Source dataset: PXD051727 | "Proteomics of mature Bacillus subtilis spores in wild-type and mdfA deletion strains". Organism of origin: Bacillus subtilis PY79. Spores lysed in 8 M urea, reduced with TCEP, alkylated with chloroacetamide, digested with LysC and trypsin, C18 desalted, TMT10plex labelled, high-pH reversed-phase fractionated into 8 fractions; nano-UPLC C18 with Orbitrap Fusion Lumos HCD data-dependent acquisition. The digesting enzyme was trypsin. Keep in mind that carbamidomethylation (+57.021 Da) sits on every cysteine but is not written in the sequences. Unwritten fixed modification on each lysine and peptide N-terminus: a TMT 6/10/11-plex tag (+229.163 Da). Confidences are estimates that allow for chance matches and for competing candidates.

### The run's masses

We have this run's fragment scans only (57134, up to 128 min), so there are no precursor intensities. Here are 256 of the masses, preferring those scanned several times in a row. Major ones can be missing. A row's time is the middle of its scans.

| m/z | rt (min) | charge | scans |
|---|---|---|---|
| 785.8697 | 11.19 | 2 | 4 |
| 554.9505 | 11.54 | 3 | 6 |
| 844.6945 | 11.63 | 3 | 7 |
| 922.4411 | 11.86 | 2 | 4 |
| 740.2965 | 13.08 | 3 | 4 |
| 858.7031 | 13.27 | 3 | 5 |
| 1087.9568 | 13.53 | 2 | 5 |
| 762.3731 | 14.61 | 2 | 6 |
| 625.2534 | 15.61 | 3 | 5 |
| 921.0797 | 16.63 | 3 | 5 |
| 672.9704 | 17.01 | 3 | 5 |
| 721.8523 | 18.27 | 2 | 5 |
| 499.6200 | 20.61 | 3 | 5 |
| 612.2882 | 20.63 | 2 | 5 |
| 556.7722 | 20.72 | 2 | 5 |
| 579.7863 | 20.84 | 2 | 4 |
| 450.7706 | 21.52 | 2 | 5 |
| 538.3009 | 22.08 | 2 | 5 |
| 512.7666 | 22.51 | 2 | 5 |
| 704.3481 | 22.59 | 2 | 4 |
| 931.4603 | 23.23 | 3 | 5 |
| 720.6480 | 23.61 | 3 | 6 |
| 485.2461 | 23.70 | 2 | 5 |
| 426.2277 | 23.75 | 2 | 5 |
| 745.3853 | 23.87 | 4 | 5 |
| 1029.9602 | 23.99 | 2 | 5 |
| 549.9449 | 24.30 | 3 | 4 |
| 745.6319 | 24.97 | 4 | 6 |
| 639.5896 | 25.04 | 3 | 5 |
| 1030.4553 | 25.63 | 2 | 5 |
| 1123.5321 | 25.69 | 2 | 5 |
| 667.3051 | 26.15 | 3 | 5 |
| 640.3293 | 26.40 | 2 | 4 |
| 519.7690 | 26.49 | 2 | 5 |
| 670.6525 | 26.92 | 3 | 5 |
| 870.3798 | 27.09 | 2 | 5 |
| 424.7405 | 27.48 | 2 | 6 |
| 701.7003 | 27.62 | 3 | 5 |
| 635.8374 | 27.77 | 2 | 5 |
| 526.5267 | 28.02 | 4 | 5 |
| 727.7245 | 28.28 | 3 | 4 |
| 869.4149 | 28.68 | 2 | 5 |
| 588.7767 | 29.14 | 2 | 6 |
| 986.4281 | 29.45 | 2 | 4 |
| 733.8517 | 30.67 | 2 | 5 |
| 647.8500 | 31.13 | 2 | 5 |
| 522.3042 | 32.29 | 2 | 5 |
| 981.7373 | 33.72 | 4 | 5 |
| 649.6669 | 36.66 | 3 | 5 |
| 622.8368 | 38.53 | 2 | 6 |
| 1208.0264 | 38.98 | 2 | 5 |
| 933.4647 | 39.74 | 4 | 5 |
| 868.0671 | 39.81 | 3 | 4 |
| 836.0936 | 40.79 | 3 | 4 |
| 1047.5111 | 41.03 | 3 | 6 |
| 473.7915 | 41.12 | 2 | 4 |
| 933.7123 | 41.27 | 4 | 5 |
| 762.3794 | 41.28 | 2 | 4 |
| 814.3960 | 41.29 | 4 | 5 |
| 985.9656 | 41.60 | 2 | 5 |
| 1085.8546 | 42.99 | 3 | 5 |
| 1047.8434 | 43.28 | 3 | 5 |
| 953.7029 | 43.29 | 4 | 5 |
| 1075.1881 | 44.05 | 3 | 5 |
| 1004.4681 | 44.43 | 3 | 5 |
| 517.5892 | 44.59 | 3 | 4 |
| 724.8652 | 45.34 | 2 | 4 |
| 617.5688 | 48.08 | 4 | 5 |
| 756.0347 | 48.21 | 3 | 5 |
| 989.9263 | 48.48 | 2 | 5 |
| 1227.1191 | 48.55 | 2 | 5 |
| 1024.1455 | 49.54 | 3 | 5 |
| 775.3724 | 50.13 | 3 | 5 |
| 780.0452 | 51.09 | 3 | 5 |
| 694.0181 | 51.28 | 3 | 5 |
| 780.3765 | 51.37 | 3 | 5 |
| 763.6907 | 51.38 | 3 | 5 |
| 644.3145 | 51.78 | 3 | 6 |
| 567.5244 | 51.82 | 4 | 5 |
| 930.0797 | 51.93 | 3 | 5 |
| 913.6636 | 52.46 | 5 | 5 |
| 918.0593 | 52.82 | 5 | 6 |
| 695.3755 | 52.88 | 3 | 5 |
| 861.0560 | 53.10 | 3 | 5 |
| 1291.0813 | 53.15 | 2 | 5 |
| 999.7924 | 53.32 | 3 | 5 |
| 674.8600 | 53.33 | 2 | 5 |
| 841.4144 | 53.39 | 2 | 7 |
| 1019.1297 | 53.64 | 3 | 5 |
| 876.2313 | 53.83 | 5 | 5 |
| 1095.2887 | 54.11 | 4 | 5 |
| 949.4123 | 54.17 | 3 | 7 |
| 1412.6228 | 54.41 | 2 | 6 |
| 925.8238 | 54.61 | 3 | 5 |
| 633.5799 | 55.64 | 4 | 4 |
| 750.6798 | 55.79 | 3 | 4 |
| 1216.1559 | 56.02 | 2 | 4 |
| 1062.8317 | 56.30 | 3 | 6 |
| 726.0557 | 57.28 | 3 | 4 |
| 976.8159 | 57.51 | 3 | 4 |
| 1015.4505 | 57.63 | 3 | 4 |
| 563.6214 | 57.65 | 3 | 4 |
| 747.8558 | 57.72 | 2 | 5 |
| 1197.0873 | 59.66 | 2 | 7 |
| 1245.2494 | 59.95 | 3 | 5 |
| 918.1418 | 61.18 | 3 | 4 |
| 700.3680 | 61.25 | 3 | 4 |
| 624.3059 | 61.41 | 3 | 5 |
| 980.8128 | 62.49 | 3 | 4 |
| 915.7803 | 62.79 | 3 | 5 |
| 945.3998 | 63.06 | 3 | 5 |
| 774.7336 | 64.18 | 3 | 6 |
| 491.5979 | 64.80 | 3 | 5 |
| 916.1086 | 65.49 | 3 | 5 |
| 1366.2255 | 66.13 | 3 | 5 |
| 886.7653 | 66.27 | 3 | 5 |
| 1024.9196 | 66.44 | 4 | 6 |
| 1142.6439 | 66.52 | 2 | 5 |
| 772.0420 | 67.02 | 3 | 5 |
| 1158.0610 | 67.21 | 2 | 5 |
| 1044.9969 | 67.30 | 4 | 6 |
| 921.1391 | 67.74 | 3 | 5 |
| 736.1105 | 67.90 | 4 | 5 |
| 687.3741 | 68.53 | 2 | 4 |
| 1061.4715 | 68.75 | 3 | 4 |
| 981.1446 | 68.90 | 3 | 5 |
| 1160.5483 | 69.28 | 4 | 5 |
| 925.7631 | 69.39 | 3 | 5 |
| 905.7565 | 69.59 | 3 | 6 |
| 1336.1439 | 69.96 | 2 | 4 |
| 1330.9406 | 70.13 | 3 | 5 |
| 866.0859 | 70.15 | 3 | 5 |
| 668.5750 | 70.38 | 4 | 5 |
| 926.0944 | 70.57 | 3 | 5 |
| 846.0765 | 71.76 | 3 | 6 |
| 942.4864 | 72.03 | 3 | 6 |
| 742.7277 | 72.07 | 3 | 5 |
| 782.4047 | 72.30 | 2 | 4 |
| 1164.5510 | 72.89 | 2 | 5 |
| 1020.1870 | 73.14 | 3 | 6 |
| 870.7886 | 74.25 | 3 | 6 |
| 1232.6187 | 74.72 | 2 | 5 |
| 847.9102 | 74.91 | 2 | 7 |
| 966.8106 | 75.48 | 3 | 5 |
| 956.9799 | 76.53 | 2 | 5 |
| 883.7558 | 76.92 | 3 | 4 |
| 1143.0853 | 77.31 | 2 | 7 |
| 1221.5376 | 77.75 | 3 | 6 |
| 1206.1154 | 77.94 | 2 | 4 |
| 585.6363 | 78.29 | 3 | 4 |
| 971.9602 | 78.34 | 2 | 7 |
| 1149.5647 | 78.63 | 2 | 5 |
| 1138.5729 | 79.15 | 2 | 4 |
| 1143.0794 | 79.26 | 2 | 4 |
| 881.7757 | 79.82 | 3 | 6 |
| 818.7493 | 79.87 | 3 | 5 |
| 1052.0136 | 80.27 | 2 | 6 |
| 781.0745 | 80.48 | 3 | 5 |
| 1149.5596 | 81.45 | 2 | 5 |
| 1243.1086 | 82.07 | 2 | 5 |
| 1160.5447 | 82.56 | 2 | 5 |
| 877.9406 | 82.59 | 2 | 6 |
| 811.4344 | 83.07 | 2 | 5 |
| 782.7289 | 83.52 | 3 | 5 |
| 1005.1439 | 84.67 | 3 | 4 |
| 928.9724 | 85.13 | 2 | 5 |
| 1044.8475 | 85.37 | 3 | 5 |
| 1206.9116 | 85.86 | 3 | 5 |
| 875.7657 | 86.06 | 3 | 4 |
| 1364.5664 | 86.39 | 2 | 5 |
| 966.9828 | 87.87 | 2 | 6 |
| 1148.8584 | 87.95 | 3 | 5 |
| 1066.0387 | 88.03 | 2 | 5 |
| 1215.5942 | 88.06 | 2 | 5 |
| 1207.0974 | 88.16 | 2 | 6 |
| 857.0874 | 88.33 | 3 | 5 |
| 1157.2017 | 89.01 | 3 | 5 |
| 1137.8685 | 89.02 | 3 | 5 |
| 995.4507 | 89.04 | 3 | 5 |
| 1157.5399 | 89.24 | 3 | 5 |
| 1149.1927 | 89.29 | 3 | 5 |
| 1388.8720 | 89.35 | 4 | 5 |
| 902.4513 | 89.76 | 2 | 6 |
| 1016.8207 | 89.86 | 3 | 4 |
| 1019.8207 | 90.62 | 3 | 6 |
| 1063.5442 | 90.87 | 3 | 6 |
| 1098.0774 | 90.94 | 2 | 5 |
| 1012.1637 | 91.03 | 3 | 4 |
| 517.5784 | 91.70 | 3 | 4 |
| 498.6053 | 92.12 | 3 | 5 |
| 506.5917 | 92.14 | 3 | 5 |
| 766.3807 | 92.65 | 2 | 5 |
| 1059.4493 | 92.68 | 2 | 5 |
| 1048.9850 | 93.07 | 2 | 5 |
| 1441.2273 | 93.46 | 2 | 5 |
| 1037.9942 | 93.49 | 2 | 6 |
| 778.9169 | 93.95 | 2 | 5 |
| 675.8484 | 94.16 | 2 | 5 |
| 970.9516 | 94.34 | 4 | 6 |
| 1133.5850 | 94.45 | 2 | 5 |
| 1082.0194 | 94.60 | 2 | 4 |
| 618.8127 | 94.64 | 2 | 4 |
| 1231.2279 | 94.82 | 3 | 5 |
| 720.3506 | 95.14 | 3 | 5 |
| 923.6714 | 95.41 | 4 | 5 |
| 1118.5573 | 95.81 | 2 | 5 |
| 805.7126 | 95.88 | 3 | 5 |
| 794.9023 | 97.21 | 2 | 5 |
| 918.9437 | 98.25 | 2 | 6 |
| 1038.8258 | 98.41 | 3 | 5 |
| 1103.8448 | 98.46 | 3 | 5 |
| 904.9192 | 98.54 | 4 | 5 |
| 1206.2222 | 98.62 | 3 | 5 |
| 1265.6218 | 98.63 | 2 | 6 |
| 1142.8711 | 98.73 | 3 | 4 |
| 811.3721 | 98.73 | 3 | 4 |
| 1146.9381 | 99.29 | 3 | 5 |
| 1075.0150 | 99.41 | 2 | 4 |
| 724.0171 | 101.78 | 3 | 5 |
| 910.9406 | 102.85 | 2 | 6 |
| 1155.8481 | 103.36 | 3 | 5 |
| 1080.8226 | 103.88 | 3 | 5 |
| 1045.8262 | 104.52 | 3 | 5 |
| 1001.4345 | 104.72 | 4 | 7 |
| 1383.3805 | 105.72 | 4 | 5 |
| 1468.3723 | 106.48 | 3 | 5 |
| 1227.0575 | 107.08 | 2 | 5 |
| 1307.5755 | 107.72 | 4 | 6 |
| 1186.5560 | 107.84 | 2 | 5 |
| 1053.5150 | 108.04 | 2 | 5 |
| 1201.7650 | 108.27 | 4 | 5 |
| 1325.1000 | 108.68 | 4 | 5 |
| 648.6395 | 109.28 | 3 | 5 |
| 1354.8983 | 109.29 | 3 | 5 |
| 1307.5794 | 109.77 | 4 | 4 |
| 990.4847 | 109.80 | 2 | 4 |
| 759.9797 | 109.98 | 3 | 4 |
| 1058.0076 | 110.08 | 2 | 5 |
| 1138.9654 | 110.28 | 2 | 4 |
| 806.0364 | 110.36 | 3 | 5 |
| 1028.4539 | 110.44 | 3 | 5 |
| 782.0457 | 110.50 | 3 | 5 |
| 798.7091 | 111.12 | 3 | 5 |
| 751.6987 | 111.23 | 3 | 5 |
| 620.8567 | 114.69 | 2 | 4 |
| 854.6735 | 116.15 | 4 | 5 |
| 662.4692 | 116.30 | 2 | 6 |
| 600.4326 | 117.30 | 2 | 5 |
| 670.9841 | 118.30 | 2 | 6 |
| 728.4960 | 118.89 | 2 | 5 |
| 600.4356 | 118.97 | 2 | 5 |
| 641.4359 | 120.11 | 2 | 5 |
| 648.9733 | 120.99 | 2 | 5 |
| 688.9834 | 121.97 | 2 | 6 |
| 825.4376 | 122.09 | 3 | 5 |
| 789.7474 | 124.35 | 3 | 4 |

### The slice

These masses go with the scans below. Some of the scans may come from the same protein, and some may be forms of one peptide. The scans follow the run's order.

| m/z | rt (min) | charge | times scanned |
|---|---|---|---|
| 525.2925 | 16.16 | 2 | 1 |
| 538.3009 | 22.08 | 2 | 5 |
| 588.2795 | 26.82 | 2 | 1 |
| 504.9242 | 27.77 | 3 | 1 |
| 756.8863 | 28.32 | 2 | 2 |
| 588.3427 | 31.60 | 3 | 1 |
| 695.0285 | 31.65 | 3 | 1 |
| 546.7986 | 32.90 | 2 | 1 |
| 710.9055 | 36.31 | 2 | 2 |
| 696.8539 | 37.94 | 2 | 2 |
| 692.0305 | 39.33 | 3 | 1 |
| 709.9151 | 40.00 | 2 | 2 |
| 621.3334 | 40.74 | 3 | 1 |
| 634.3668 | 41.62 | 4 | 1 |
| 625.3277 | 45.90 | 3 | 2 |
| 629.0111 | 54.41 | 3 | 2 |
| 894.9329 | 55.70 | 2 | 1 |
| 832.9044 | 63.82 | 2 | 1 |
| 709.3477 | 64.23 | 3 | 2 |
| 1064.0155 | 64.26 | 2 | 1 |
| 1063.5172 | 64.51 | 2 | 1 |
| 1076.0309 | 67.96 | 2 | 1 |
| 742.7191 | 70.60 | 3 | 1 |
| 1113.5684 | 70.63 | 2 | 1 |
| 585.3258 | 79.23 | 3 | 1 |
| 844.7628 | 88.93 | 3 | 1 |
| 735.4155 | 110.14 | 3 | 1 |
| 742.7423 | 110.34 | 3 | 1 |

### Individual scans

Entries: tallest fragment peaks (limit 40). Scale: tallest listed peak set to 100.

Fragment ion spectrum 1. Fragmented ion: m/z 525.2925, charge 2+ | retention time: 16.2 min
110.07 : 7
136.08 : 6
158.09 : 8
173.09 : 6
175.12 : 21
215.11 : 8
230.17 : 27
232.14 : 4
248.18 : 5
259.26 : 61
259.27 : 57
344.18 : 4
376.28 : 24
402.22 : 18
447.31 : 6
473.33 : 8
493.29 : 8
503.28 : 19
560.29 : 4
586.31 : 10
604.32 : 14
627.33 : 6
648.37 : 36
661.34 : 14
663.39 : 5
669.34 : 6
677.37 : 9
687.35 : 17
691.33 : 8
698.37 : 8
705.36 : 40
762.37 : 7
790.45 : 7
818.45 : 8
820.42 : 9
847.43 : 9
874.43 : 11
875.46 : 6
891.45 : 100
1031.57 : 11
Top candidate: GDTTTIGR
ID confidence: confident, 99%
Also possible: -
Ions assigned: y1-NH3 (158.09), y1 (175.12), y2-NH3 (215.11), tag ion (230.17), y2 (232.14), b2 (402.22), b4-H2O (586.31), b4 (604.32), y6 (648.37), a5 (677.37), b5-H2O (687.35), b5 (705.36), a6 (790.45), b6 (818.45), b7 (875.46)

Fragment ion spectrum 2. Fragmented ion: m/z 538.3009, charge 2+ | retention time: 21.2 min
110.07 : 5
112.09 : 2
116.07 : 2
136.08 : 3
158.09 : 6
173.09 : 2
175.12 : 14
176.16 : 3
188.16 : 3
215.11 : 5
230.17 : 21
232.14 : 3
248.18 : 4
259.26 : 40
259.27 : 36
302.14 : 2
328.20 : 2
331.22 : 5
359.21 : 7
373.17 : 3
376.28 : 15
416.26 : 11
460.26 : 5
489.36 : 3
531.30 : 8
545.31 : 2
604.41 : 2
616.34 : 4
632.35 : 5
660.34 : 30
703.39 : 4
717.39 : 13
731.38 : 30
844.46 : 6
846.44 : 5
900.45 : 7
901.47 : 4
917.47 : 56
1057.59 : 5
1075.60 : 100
Top candidate: ETAEALGR
ID confidence: confident, 99%
Also possible: -
Ions assigned: immonium R-NH3 (112.09), y1-NH3 (158.09), y1 (175.12), y2-NH3 (215.11), tag ion (230.17), y2 (232.14), internal TAE (302.14), y3-NH3 (328.20), a1 (331.22), b1 (359.21), internal TAEA (373.17), y4 (416.26), b2 (460.26), b3 (531.30), y5 (545.31), y6 (616.34), a4 (632.35), b4 (660.34), a5 (703.39), y7 (717.39), b5 (731.38), b6 (844.46), p (1075.60)

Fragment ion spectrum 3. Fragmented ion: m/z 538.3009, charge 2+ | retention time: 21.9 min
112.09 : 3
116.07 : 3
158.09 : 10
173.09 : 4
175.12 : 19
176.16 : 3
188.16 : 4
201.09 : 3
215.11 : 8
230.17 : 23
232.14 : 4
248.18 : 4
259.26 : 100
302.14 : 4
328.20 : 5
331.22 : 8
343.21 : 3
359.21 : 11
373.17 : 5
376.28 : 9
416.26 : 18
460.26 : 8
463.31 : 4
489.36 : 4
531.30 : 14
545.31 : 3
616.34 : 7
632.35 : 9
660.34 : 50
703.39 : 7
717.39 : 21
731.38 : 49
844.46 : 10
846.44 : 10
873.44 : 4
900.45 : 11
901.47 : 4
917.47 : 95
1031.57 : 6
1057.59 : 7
The same precursor as scan 2. Recurring here: that scan's b5, b6, y1, y2, y4, y5, y6 and y7.
Top candidate: ETAEALGR
ID confidence: confident, 99%
Also possible: -
Ions assigned: immonium R-NH3 (112.09), y1-NH3 (158.09), internal TA (173.09), y1 (175.12), internal AE (201.09), y2-NH3 (215.11), tag ion (230.17), y2 (232.14), internal TAE (302.14), y3-NH3 (328.20), a1 (331.22), b1 (359.21), internal TAEA (373.17), y4 (416.26), b2 (460.26), b3 (531.30), y5 (545.31), y6 (616.34), a4 (632.35), b4 (660.34), a5 (703.39), y7 (717.39), b5 (731.38), b6 (844.46)

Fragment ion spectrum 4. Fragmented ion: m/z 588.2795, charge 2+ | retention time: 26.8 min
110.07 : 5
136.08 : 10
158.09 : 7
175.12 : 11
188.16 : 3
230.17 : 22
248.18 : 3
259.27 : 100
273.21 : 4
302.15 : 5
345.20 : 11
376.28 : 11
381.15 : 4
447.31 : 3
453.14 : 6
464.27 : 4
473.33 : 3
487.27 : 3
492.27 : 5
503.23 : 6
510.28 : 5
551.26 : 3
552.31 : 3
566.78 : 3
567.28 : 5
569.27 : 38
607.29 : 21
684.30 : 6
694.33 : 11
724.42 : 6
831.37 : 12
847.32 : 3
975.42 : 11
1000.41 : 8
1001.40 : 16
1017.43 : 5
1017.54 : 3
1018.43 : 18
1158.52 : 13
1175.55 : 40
Top candidate: DFN[Deamidated]SYGSR
ID confidence: confident, 99%
Also possible: -
Ions assigned: immonium Y (136.08), y1-NH3 (158.09), y1 (175.12), tag ion (230.17), y3-NH3 (302.15), b1 (345.20), a2 (464.27), b2 (492.27), y5-H2O (551.26), y5 (569.27), b3 (607.29), y6 (684.30), b4 (694.33), y7 (831.37), p (1175.55)

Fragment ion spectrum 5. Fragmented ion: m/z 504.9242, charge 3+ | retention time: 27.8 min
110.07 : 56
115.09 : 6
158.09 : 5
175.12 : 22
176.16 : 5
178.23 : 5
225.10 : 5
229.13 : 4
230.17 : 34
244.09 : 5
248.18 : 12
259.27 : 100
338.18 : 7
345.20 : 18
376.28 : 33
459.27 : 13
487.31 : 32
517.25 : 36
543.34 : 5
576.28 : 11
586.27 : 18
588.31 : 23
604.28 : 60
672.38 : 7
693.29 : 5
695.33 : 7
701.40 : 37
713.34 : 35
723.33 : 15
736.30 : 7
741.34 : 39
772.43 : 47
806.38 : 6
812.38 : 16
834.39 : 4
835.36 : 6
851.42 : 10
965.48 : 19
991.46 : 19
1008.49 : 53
Top candidate: N[Deamidated]GN[Deamidated]SHAIENVAR
ID confidence: confident, 99%
Also possible: -
Ions assigned: immonium H (110.07), y1-NH3 (158.09), y1 (175.12), internal SH (225.10), y2-NH3 (229.13), tag ion (230.17), internal EN (244.09), b1 (345.20), y4 (459.27), b3 (517.25), a4 (576.28), b4-H2O (586.27), y5 (588.31), b4 (604.28), y6 (701.40), a5 (713.34), b5-H2O (723.33), b5 (741.34), y7 (772.43), b6 (812.38)

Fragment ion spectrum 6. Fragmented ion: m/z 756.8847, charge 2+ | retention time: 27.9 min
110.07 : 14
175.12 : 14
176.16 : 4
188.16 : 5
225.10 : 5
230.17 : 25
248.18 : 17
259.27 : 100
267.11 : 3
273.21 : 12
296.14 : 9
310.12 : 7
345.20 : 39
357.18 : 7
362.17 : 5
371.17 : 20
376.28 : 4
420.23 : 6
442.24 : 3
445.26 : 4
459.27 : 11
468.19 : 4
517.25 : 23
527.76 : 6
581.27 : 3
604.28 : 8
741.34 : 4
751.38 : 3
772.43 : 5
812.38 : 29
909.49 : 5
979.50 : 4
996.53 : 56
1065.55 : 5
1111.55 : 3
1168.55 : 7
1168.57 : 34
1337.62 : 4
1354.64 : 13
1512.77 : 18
The same neutral mass as scan 5, in a different charge state and at about the same time. Recurring here: that scan's b1, b3, b4, b5, b6, y1, y4 and y7.
Top candidate: N[Deamidated]GN[Deamidated]SHAIENVAR
ID confidence: confident, 99%
Also possible: -
Ions assigned: immonium H (110.07), y1 (175.12), internal SH (225.10), tag ion (230.17), internal SHA (296.14), b1 (345.20), internal IEN (357.18), y4-NH3 (442.24), y4 (459.27), b3 (517.25), b8 2+ (527.76), b4 (604.28), b5 (741.34), y7 (772.43), b6 (812.38), y8 (909.49), y9-NH3 (979.50), y9 (996.53), y10 (1111.55), b9 (1168.55), y11 (1168.57), p (1512.77)

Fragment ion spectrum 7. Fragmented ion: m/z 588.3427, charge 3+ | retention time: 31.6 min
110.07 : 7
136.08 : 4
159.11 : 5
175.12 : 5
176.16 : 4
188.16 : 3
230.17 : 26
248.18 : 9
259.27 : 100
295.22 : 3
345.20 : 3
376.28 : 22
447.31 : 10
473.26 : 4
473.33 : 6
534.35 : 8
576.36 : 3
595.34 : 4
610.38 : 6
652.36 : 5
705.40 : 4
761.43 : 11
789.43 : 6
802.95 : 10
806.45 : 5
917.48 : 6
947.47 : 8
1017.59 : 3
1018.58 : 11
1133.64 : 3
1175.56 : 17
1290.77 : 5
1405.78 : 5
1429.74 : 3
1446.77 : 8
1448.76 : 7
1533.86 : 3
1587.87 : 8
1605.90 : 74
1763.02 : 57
Top candidate: QDDIKEEAK
ID confidence: probable, 90%
Also possible: -
Ions assigned: tag ion (230.17), y1 (376.28), y2 (447.31), b2 (473.26), y3 (576.36), y4 (705.40), y7 (1290.77), y8 (1405.78), p (1763.02)

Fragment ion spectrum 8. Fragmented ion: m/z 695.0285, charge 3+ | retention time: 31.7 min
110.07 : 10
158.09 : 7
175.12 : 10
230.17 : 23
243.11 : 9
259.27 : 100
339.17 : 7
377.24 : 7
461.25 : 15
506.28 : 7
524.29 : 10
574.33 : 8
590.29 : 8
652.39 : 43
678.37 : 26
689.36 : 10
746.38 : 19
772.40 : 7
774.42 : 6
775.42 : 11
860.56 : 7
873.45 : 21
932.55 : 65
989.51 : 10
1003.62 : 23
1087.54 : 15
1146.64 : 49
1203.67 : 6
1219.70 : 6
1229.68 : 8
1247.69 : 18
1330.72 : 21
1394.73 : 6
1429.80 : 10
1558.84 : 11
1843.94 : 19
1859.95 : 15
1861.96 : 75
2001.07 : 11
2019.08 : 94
Top candidate: TKEDVDTM[Oxidation]VEAGASR
ID confidence: confident, 99%
Also possible: -
Ions assigned: y1-NH3 (158.09), y1 (175.12), tag ion (230.17), y5 (461.25), y6 (590.29), y7 (689.36), y8-CH4SO (772.40), y9-CH4SO (873.45), b4 (932.55), y11-CH4SO (1087.54), b6 (1146.64), a7 (1219.70), b7-H2O (1229.68), b7 (1247.69), b8-CH4SO (1330.72), b8 (1394.73), b9-CH4SO (1429.80), b10-CH4SO (1558.84)

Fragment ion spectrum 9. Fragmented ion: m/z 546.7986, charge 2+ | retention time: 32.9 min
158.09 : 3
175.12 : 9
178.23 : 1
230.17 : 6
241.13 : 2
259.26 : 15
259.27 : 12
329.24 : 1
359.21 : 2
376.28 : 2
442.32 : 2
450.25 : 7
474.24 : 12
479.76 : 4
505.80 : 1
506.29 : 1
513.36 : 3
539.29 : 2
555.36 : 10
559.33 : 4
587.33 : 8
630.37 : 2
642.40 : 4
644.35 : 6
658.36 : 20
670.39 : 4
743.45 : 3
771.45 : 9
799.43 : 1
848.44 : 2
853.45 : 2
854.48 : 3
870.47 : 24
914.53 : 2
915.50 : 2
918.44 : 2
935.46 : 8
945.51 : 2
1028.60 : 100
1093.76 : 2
Top candidate: EDIALM[Oxidation]R
ID confidence: confident, 99%
Also possible: -
Ions assigned: y1-NH3 (158.09), y1 (175.12), tag ion (230.17), b1 (359.21), b2 (474.24), y5-CH4SO (555.36), a3 (559.33), b3 (587.33), a4 (630.37), b4 (658.36), y6-CH4SO (670.39), a5 (743.45), b5 (771.45), b6-CH4SO (854.48)

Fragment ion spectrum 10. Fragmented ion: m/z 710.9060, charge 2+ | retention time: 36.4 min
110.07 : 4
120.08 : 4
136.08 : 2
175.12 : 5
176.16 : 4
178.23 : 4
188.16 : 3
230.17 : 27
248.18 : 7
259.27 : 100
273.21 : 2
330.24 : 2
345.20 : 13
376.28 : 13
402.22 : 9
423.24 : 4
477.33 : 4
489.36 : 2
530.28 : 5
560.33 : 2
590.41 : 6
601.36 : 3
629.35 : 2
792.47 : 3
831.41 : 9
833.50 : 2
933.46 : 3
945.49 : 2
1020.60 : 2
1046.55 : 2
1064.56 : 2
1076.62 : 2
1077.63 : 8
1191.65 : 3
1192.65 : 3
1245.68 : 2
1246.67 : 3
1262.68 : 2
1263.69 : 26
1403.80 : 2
Top candidate: GDQVSDTLK
ID confidence: likely, 80%
Also possible: DGQVSDTLK (unlikely, 15%)
The order of two neighbouring residues is in doubt.
Ions assigned for the first candidate: tag ion (230.17), y1 (376.28), b2 (402.22), y2 (489.36), b3 (530.28), y3 (590.41), a4 (601.36), b4 (629.35), y5 (792.47), b6 (831.41)

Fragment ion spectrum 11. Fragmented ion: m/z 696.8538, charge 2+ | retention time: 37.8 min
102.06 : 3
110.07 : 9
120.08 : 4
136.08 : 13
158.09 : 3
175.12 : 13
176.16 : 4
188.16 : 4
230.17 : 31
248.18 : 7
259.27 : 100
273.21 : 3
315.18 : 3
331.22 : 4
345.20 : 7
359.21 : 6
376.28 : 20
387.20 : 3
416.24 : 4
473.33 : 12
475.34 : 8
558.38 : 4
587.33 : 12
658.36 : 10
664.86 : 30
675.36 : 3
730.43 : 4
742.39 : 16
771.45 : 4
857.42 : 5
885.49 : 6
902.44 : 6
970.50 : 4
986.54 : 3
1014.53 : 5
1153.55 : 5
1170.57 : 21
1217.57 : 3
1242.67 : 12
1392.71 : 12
Top candidate: EIDALGGEM[Oxidation]GR
ID confidence: probable, 90%
Also possible: -
Ions assigned: immonium E (102.06), y1-NH3 (158.09), y1 (175.12), tag ion (230.17), y3-CH4SO (315.18), a1 (331.22), b1 (359.21), b3 (587.33), b4 (658.36), p-CH4SO 2+ (664.86), y8-CH4SO (742.39), b5 (771.45), y9-CH4SO (857.42), b7 (885.49), y10-CH4SO (970.50), a8 (986.54), b8 (1014.53), p (1392.71)

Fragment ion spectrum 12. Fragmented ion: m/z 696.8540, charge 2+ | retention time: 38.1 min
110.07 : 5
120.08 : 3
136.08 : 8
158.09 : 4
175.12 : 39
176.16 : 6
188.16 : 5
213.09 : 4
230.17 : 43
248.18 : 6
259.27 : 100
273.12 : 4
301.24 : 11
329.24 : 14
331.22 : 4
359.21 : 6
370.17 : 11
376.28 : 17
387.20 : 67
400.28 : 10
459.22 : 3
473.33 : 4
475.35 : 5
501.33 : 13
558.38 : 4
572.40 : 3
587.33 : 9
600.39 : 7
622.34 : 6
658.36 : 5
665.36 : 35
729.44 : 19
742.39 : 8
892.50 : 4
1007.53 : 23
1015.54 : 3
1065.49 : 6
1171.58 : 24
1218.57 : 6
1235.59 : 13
The same precursor as scan 11 and at about the same time. Shared peaks include scan 11's b1, b3, b4 and y1.
Top candidate: EIDALGGEM[Oxidation]GR
ID confidence: probable, 90%
Also possible: -
Ions assigned: y1-NH3 (158.09), y1 (175.12), tag ion (230.17), a1 (331.22), b1 (359.21), b3 (587.33), b4 (658.36), y8-CH4SO (742.39)

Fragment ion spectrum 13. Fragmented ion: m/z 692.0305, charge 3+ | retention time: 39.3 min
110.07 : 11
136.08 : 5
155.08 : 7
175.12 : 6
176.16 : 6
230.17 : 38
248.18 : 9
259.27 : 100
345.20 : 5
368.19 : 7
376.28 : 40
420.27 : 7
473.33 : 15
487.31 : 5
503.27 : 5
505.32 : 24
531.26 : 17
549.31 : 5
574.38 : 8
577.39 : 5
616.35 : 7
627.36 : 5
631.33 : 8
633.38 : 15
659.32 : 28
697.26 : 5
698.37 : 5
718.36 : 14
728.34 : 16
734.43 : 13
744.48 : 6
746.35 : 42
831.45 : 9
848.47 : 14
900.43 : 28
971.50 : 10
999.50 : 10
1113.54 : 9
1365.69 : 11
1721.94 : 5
Top candidate: DGEQSPGVNLNTQEK
ID confidence: confident, 99%
Also possible: -
Ions assigned: internal PG (155.08), tag ion (230.17), b1 (345.20), internal PGVN (368.19), y1 (376.28), y2-H2O (487.31), a3 (503.27), y2 (505.32), b3 (531.26), y9 2+ (616.35), a4 (631.33), y3 (633.38), b4 (659.32), a5 (718.36), b5-H2O (728.34), y4 (734.43), b5 (746.35), y5-NH3 (831.45), y5 (848.47), b7 (900.43), a8 (971.50), b8 (999.50), b9 (1113.54)

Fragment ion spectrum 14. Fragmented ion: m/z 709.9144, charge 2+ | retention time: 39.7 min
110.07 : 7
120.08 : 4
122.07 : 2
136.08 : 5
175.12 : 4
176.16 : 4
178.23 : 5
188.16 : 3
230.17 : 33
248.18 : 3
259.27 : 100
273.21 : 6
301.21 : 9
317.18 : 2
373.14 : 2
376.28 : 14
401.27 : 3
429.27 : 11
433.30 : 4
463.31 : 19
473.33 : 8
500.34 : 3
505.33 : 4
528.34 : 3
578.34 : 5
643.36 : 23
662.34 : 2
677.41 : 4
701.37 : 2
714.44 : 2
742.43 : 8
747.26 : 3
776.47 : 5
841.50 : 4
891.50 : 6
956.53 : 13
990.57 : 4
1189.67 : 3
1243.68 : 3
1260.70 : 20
Top candidate: AQVDVVDSK
ID confidence: confident, 99%
Also possible: -
Ions assigned: tag ion (230.17), a1 (273.21), b1 (301.21), y1 (376.28), a2 (401.27), b2 (429.27), y2 (463.31), a3 (500.34), b3 (528.34), y3 (578.34), b4 (643.36), y4 (677.41), a5 (714.44), b5 (742.43), y5 (776.47), b6 (841.50), y6 (891.50), b7 (956.53), y7 (990.57)

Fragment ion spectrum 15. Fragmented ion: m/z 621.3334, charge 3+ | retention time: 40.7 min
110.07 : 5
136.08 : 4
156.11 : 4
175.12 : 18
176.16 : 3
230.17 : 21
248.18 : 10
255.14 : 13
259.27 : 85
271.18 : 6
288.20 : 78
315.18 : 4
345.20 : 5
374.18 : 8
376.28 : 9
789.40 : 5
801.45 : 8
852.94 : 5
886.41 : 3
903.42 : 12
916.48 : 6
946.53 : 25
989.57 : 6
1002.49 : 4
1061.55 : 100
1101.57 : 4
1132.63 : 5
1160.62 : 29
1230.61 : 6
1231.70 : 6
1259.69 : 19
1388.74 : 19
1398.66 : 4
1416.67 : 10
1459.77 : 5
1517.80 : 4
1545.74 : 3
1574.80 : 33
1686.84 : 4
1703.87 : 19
Top candidate: DKEDDVVEADIR
ID confidence: confident, 99%
Also possible: -
Ions assigned: y1 (175.12), tag ion (230.17), y2-NH3 (271.18), y2 (288.20), b1 (345.20), y7 (801.45), y8 (916.48), b4 (946.53), b5 (1061.55), a6 (1132.63), b6 (1160.62), a7 (1231.70), b7 (1259.69), b8 (1388.74), b9 (1459.77), y11 (1517.80), b10 (1574.80)

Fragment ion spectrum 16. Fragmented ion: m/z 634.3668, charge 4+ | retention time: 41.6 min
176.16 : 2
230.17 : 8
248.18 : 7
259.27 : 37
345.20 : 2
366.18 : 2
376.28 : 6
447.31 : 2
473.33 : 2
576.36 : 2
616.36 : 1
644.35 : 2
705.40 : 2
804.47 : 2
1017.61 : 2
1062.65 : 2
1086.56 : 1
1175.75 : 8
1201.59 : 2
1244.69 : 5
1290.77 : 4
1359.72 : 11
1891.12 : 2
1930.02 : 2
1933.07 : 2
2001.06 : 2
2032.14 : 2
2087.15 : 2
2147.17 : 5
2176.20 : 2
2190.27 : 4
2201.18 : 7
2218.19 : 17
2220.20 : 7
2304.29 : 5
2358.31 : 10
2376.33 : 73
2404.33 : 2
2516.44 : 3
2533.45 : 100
Relative to scan 7, the neutral mass is about 771.43 Da heavier. The peaks in common include scan 7's y1, y2, y3, y4 and y7. Moved by the same mass: that scan's b2 to 1244.69 (b7 here).
Top candidate: DVAEKQDDIKEEAK
ID confidence: probable, 90%
Also possible: -
Ions assigned: tag ion (230.17), b1 (345.20), y1 (376.28), y2 (447.31), y3 (576.36), a4 (616.36), b4 (644.35), y4 (705.40), y5 (1062.65), y6 (1175.75), b7 (1244.69), y7 (1290.77), b8 (1359.72), y10 (1891.12), y13 (2190.27)

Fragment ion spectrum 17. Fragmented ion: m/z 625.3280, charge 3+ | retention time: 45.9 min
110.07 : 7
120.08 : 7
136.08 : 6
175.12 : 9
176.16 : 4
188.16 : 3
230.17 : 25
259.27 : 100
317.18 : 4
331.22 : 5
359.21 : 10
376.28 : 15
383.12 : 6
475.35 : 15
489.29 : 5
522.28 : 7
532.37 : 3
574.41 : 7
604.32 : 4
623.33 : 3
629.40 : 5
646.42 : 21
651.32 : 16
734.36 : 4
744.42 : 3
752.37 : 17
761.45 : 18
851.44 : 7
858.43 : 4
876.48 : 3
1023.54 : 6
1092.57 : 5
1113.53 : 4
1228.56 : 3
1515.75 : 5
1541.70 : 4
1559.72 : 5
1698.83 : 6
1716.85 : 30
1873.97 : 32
Top candidate: EYETVFDDNKR
ID confidence: confident, 99%
Also possible: -
Ions assigned: immonium F (120.08), immonium Y (136.08), y1 (175.12), tag ion (230.17), a1 (331.22), b1 (359.21), b2 (522.28), a3 (623.33), y3-NH3 (629.40), y3 (646.42), b3 (651.32), b4-H2O (734.36), y4-NH3 (744.42), b4 (752.37), y4 (761.45), b5 (851.44), y5 (876.48), y6 (1023.54), b7 (1113.53), b8 (1228.56), p (1873.97)

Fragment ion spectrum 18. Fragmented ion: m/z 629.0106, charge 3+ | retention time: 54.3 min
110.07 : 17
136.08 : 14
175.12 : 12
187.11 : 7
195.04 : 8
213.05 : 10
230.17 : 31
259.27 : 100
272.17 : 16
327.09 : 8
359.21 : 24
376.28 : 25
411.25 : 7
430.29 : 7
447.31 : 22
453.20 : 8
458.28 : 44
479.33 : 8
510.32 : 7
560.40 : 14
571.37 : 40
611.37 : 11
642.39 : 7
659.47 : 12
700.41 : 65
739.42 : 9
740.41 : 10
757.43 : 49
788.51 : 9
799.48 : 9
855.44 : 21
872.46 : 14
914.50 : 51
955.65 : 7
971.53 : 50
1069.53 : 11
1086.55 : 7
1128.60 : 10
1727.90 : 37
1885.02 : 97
Top candidate: EVIEVDVDETVRPR
ID confidence: confident, 99%
Also possible: -
Ions assigned: y1 (175.12), tag ion (230.17), y2 (272.17), b1 (359.21), y3-NH3 (411.25), a2 (430.29), b2 (458.28), y4-NH3 (510.32), b3 (571.37), y5-NH3 (611.37), b4 (700.41), y6-H2O (739.42), y6-NH3 (740.41), y6 (757.43), b5 (799.48), y7-NH3 (855.44), y7 (872.46), b6 (914.50), y8 (971.53), y9-NH3 (1069.53), y9 (1086.55), b8 (1128.60), p (1885.02)

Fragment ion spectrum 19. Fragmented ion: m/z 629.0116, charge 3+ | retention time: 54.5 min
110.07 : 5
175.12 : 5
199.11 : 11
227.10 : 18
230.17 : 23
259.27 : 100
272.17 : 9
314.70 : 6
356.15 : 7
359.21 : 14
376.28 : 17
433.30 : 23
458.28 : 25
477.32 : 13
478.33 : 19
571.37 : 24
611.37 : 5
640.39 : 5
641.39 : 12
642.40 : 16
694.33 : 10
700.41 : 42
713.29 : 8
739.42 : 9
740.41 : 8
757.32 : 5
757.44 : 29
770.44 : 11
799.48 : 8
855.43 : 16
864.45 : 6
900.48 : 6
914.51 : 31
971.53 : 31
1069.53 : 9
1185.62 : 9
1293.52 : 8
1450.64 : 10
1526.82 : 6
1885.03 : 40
Same precursor as scan 18 and at about the same time. Recurring here: that scan's b3, b4, b5, b6, y1, y2, y6 and y8.
Top candidate: EVIEVDVDETVRPR
ID confidence: confident, 99%
Also possible: -
Ions assigned: y1 (175.12), tag ion (230.17), y2 (272.17), y5 2+ (314.70), b1 (359.21), b2 (458.28), b3 (571.37), y5-NH3 (611.37), b4 (700.41), y6-H2O (739.42), y6-NH3 (740.41), y6 (757.44), b5 (799.48), y7-NH3 (855.43), b6 (914.51), y8 (971.53), y9-NH3 (1069.53), y10 (1185.62), y13 (1526.82), p (1885.03)

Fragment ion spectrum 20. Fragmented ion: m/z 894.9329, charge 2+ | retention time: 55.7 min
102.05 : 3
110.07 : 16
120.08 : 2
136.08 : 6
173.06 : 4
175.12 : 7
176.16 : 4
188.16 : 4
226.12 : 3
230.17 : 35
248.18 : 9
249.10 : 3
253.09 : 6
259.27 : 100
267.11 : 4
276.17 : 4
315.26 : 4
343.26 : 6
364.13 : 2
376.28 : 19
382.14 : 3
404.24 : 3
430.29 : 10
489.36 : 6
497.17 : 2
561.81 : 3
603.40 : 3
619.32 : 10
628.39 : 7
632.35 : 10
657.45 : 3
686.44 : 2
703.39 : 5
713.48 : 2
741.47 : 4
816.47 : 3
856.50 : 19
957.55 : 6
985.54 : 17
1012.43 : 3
Top candidate: no confident match

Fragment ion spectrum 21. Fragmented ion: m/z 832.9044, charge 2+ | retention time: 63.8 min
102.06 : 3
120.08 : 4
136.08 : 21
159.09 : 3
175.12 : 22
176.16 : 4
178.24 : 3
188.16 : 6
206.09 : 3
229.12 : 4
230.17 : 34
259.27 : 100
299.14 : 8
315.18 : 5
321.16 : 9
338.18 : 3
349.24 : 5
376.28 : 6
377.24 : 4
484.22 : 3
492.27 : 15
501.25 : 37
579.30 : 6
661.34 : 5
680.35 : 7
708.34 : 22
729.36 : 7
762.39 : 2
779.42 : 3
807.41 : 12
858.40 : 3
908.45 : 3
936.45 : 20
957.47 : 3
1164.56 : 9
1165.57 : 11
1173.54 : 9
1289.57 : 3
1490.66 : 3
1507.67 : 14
Top candidate: FDSEVEIDYYR
ID confidence: confident, 99%
Also possible: -
Ions assigned: immonium E (102.06), immonium F (120.08), immonium Y (136.08), y1 (175.12), internal EV (229.12), tag ion (230.17), y2-NH3 (321.16), y2 (338.18), a1 (349.24), b1 (377.24), y3-NH3 (484.22), b2 (492.27), y3 (501.25), b3 (579.30), a4 (680.35), b4 (708.34), y5 (729.36), a5 (779.42), b5 (807.41), y6 (858.40), a6 (908.45), b6 (936.45), y7 (957.47), b8 (1164.56), b8 13C (1165.57), y9 (1173.54)

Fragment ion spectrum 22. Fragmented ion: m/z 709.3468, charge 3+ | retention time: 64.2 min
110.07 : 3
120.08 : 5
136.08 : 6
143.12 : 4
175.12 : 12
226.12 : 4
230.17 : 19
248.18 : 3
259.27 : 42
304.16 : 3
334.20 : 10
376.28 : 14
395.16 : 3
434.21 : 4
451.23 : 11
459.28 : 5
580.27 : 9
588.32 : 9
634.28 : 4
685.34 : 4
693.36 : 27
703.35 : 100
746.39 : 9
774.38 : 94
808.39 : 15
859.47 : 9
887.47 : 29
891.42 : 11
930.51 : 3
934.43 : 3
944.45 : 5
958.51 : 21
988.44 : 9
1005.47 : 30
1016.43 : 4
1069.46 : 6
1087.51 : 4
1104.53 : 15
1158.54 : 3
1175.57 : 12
Top candidate: AGTEDALAVNM[Oxidation]DLEFER
ID confidence: confident, 99%
Also possible: -
Ions assigned: immonium F (120.08), y1 (175.12), y3 2+ (226.12), tag ion (230.17), y2 (304.16), y3-NH3 (434.21), y3 (451.23), b3 (459.28), y4 (580.27), b4 (588.32), b5-H2O (685.34), y5 (693.36), b5 (703.35), a6 (746.39), b6 (774.38), y6 (808.39), a7 (859.47), b7 (887.47), y7-CH4SO (891.42), a8 (930.51), b8 (958.51), y8-CH4SO (1005.47), y8 (1069.46), y9-CH4SO (1104.53), y10-CH4SO (1175.57)

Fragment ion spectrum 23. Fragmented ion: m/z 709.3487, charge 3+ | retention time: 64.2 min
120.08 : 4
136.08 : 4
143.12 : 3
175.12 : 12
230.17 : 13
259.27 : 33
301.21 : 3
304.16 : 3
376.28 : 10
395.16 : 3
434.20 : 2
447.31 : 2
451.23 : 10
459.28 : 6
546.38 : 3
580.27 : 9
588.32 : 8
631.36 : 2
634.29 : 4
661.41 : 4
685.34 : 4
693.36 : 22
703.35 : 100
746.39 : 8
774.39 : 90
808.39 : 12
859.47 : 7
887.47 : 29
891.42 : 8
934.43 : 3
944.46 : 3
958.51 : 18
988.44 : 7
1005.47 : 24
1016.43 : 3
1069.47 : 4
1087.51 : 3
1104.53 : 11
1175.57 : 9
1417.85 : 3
Same precursor as scan 22 and at about the same time. Shared peaks include scan 22's b8, y1, y2, y3, y4, y5, y6 and y8.
Top candidate: AGTEDALAVNM[Oxidation]DLEFER
ID confidence: confident, 99%
Also possible: -
Ions assigned: immonium F (120.08), y1 (175.12), tag ion (230.17), b1 (301.21), y2 (304.16), y3-NH3 (434.20), y3 (451.23), b3 (459.28), y4 (580.27), b4 (588.32), b5-H2O (685.34), y5 (693.36), b5 (703.35), a6 (746.39), b6 (774.39), y6 (808.39), a7 (859.47), b7 (887.47), y7-CH4SO (891.42), b8 (958.51), y8-CH4SO (1005.47), y8 (1069.47), y9-CH4SO (1104.53), y10-CH4SO (1175.57)

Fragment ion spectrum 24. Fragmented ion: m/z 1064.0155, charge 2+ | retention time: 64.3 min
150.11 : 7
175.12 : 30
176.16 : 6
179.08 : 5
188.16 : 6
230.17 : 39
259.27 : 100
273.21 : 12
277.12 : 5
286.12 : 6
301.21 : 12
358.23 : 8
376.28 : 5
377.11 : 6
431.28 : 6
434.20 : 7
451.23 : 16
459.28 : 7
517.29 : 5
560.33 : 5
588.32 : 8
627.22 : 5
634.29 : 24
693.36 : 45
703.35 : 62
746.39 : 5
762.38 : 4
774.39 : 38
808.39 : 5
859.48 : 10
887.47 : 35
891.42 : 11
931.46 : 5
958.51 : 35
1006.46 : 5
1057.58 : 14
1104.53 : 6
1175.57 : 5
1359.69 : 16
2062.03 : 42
Top candidate: AGTEDALAVNM[Oxidation]DLEFER as its M+1 isotope
ID confidence: confident, 98%
Also possible: -
Ions assigned: y1 (175.12), tag ion (230.17), a1 (273.21), internal EF (277.12), b1 (301.21), b2 (358.23), internal NM[Oxidation]D (377.11), a3 (431.28), y3-NH3 (434.20), y3 (451.23), b3 (459.28), a4 (560.33), b4 (588.32), y5 (693.36), b5 (703.35), a6 (746.39), b6 (774.39), y6 (808.39), a7 (859.48), b7 (887.47), y7-CH4SO (891.42), b8 (958.51), b9 (1057.58), y9-CH4SO (1104.53), y10-CH4SO (1175.57), y12-CH4SO (1359.69)

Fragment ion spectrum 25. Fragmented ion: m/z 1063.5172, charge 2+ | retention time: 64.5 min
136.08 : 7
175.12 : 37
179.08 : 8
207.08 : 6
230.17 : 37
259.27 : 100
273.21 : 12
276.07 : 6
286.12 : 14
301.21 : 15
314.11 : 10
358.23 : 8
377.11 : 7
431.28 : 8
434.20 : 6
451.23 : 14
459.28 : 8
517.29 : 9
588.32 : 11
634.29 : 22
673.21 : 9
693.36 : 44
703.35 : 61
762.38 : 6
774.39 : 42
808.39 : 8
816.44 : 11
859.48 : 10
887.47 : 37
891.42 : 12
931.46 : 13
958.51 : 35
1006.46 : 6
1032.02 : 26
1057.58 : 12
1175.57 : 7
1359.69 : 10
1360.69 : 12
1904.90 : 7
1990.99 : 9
Same neutral mass as scan 22, in a different charge state and at about the same time. Recurring here: that scan's b5, b6, b7, b8, y1, y3, y5 and y6.
Top candidate: AGTEDALAVNM[Oxidation]DLEFER
ID confidence: confident, 99%
Also possible: -
Ions assigned: y1 (175.12), tag ion (230.17), a1 (273.21), b1 (301.21), b2 (358.23), internal NM[Oxidation]D (377.11), a3 (431.28), y3-NH3 (434.20), y3 (451.23), b3 (459.28), b4 (588.32), y5 (693.36), b5 (703.35), b6 (774.39), y6 (808.39), a7 (859.48), b7 (887.47), y7-CH4SO (891.42), b8 (958.51), b9 (1057.58), y10-CH4SO (1175.57), y12-CH4SO (1359.69), y12-CH4SO 13C (1360.69)

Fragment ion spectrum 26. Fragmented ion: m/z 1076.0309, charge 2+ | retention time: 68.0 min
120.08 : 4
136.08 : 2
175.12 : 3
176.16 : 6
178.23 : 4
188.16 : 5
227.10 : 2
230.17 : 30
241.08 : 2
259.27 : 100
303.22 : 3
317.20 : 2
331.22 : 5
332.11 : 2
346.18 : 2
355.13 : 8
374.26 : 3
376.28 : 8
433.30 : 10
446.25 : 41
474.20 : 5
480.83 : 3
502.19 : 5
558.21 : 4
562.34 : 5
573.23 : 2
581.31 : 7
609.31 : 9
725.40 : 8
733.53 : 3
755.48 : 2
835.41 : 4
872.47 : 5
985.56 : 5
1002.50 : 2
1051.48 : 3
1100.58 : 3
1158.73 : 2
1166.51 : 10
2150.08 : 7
Top candidate: TDYPETDDLFYEGK
ID confidence: confident, 99%
Also possible: -
Ions assigned: immonium F (120.08), immonium Y (136.08), tag ion (230.17), a1 (303.22), b1 (331.22), internal TDD (332.11), y1 (376.28), y2 (433.30), b2 (446.25), internal PETDD (558.21), y3 (562.34), a3 (581.31), b3 (609.31), y4 (725.40), b5 (835.41), y5 (872.47), y6 (985.56), b7 (1051.48), y7 (1100.58), b8 (1166.51)

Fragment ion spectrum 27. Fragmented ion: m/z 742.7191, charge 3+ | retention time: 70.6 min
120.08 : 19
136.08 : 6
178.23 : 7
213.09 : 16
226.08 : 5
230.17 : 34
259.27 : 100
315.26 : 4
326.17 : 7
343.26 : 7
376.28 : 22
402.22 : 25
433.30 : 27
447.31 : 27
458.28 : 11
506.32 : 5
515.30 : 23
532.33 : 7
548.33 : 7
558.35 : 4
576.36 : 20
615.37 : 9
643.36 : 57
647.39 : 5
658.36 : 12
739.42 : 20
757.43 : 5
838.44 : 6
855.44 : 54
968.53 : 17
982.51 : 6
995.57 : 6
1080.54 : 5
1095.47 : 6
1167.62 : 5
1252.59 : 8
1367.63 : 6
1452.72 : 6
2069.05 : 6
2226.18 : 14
Top candidate: GDIQPDLFENEYEAK
ID confidence: probable, 90%
Also possible: -
Ions assigned: immonium F (120.08), immonium Y (136.08), internal PD (213.09), tag ion (230.17), internal PDL (326.17), y1 (376.28), b2 (402.22), y2 (447.31), b3 (515.30), y3-H2O (558.35), y3 (576.36), a4 (615.37), b4 (643.36), y4 (739.42), b6 (855.44), b7 (968.53), y6 (982.51)

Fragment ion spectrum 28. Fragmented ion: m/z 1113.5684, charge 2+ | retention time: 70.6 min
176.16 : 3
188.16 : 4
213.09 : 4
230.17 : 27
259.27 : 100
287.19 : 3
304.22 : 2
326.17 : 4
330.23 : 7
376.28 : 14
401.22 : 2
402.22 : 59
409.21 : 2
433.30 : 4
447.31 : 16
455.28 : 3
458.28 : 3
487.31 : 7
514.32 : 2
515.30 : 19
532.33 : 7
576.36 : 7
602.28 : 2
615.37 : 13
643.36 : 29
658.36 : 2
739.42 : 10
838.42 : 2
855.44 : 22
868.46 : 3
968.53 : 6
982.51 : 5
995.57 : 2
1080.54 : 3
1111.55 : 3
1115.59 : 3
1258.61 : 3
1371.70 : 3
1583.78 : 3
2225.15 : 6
The same neutral mass as scan 27, at another charge and at about the same time. The peaks in common include scan 27's b4, b6, b7, y1, y2, y3, y4 and y6.
Top candidate: GDIQPDLFENEYEAK
ID confidence: confident, 99%
Also possible: -
Ions assigned: internal PD (213.09), tag ion (230.17), b1 (287.19), internal PDL (326.17), y1 (376.28), b2 (402.22), y2 (447.31), a3 (487.31), b3 (515.30), y3 (576.36), internal PDLFE (602.28), a4 (615.37), b4 (643.36), y4 (739.42), b6-NH3 (838.42), b6 (855.44), y5 (868.46), b7 (968.53), y6 (982.51), y7 (1111.55), b8 (1115.59), y8 (1258.61), y9 (1371.70), y11 (1583.78)

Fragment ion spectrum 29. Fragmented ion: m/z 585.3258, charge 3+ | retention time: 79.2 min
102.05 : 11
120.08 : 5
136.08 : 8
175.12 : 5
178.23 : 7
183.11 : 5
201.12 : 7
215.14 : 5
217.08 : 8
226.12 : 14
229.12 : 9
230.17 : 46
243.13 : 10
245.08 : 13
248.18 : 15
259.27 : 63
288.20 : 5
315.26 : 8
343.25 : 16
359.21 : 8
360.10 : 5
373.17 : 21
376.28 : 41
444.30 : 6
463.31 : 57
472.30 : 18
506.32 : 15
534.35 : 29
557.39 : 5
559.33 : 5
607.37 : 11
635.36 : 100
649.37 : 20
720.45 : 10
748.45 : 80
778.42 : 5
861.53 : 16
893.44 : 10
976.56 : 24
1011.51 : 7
Top candidate: IYELLDEDASK
ID confidence: confident, 99%
Also possible: -
Ions assigned: immonium E (102.05), immonium Y (136.08), internal LD-CO (201.12), internal EL-CO (215.14), internal DE-CO (217.08), internal LD (229.12), tag ion (230.17), internal EL (243.13), internal DE (245.08), a1 (315.26), b1 (343.25), internal DED (360.10), y1 (376.28), y2 (463.31), b2 (506.32), y3 (534.35), a3 (607.37), b3 (635.36), y4 (649.37), a4 (720.45), b4 (748.45), y5 (778.42), b5 (861.53), y6 (893.44), b6 (976.56)

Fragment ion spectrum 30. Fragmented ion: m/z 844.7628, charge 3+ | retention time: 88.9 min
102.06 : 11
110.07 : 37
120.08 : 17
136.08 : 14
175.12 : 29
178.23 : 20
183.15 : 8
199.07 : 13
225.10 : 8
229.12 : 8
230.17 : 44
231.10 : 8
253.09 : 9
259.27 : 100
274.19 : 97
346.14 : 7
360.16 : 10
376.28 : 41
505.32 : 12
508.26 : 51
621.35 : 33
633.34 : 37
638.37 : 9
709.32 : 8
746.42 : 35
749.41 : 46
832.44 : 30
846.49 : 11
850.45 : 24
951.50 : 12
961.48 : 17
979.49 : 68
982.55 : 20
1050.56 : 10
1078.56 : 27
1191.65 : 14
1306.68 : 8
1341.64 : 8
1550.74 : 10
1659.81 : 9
Top candidate: YDLQTEVLN[Deamidated]EDHVLPFDVR
ID confidence: confident, 98%
Also possible: -
Ions assigned: immonium E (102.06), immonium H (110.07), immonium F (120.08), immonium Y (136.08), y1 (175.12), internal DH-CO (225.10), internal DL (229.12), tag ion (230.17), internal TE (231.10), internal DH (253.09), y2 (274.19), internal PFD (360.16), b2 (508.26), b3 (621.35), y5 (633.34), y6 (746.42), b4 (749.41), b5-H2O (832.44), b5 (850.45), a6 (951.50), b6-H2O (961.48), b6 (979.49), y8 (982.55), b7 (1078.56), b8 (1191.65), b9 (1306.68), y11 (1341.64), b11 (1550.74)

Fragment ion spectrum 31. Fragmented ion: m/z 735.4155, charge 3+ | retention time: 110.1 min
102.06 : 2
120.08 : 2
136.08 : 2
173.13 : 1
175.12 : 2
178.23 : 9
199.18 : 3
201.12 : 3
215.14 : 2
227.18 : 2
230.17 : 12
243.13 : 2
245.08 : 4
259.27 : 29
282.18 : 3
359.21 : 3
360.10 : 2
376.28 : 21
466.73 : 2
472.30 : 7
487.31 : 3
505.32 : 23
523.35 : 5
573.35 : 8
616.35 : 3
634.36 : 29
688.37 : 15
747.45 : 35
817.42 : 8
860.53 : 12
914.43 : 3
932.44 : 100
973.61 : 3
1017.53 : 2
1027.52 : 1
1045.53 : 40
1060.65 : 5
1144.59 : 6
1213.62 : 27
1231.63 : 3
Top candidate: EITDEDLVSLILEEK
ID confidence: confident, 99%
Also possible: -
Ions assigned: immonium E (102.06), internal SL-CO (173.13), internal LI-CO (199.18), internal SL (201.12), internal IT (215.14), internal LI (227.18), tag ion (230.17), internal LE (243.13), internal DE (245.08), b1 (359.21), internal DED (360.10), y1 (376.28), b2 (472.30), y6 2+ (487.31), y2 (505.32), b3 (573.35), y3-H2O (616.35), y3 (634.36), b4 (688.37), y4 (747.45), b5 (817.42), y5 (860.53), b6-H2O (914.43), b6 (932.44), y6 (973.61), a7 (1017.53), b7-H2O (1027.52), b7 (1045.53), y7 (1060.65), b8 (1144.59), b9-H2O (1213.62), b9 (1231.63)

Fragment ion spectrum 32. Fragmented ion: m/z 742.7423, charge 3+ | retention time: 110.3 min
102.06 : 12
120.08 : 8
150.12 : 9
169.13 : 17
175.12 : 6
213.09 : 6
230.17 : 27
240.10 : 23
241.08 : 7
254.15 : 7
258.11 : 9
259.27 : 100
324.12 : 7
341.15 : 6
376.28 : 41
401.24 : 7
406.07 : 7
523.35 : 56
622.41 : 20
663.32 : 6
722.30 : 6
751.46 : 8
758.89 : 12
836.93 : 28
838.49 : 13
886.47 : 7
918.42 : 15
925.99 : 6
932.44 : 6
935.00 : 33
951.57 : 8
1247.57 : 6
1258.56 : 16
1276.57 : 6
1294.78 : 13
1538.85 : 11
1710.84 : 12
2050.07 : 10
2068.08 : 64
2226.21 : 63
Top candidate: none found

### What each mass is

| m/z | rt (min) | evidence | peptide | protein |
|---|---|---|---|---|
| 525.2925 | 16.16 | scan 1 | GDTTTIGR | dapG |
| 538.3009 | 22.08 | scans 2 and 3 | ETAEALGR | glyS |
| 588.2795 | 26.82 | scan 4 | DFN[Deamidated]SYGSR | citB |
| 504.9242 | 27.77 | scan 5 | N[Deamidated]GN[Deamidated]SHAIENVAR | glyS |
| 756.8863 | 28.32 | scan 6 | N[Deamidated]GN[Deamidated]SHAIENVAR | glyS |
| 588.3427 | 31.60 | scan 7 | QDDIKEEAK | glyS |
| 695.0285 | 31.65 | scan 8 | TKEDVDTM[Oxidation]VEAGASR | deoC |
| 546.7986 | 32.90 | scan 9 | EDIALM[Oxidation]R | deoC |
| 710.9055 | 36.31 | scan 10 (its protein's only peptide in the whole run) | GDQVSDTLK (uncertain) | ppnKA, if the peptide is right (rests on one peptide) |
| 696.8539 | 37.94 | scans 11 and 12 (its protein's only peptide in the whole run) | EIDALGGEM[Oxidation]GR | mnmG (rests on one peptide) |
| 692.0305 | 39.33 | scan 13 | DGEQSPGVNLNTQEK | leuA |
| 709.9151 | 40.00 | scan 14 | AQVDVVDSK | yerA |
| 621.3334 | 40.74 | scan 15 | DKEDDVVEADIR | deoC |
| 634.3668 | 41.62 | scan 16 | DVAEKQDDIKEEAK | glyS |
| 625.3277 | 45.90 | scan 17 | EYETVFDDNKR | citB |
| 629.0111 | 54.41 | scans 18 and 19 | EVIEVDVDETVRPR | citB |
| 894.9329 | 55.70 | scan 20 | unknown | - |
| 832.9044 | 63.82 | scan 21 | FDSEVEIDYYR | citB |
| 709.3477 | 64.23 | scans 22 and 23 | AGTEDALAVNM[Oxidation]DLEFER | citB |
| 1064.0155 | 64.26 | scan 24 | AGTEDALAVNM[Oxidation]DLEFER as its M+1 isotope | citB |
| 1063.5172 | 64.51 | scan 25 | AGTEDALAVNM[Oxidation]DLEFER | citB |
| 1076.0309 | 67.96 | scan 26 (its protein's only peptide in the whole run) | TDYPETDDLFYEGK | ykrA (rests on one peptide) |
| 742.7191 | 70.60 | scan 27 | GDIQPDLFENEYEAK | glyS |
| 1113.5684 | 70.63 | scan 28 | GDIQPDLFENEYEAK | glyS |
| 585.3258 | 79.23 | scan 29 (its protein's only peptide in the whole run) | IYELLDEDASK | degV (rests on one peptide) |
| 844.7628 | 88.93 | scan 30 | YDLQTEVLN[Deamidated]EDHVLPFDVR | yerA |
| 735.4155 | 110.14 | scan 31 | EITDEDLVSLILEEK | leuA |
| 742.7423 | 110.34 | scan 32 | unknown | - |

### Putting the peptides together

- Scans 2, 3, 5, 6, 7, 16, 27 and 28: 5 peptides of Glycine--tRNA ligase beta subunit (glyS, P54381). These scans cover residues 60-73, 303-314, 569-576 and 587-601 of its 679 residues.
- Scans 4, 17, 18, 19, 21, 22, 23, 24 and 25: 5 peptides of Aconitate hydratase A (citB, P09339). These scans cover residues 143-159, 625-635, 718-725, 847-860 and 883-893 of its 909 residues.
- Scans 8, 9 and 15: 3 peptides of Deoxyribose-phosphate aldolase (deoC, P39121). These scans cover residues 99-110, 165-171 and 188-202 of its 223 residues.
- Scans 13 and 31: 2 peptides of 2-isopropylmalate synthase (leuA, P94565). These scans cover residues 13-27 and 368-382 of its 518 residues.
- Scans 14 and 30: 2 peptides of Putative adenine deaminase YerA (yerA, O34909). These scans cover residues 15-23 and 147-165 of its 580 residues.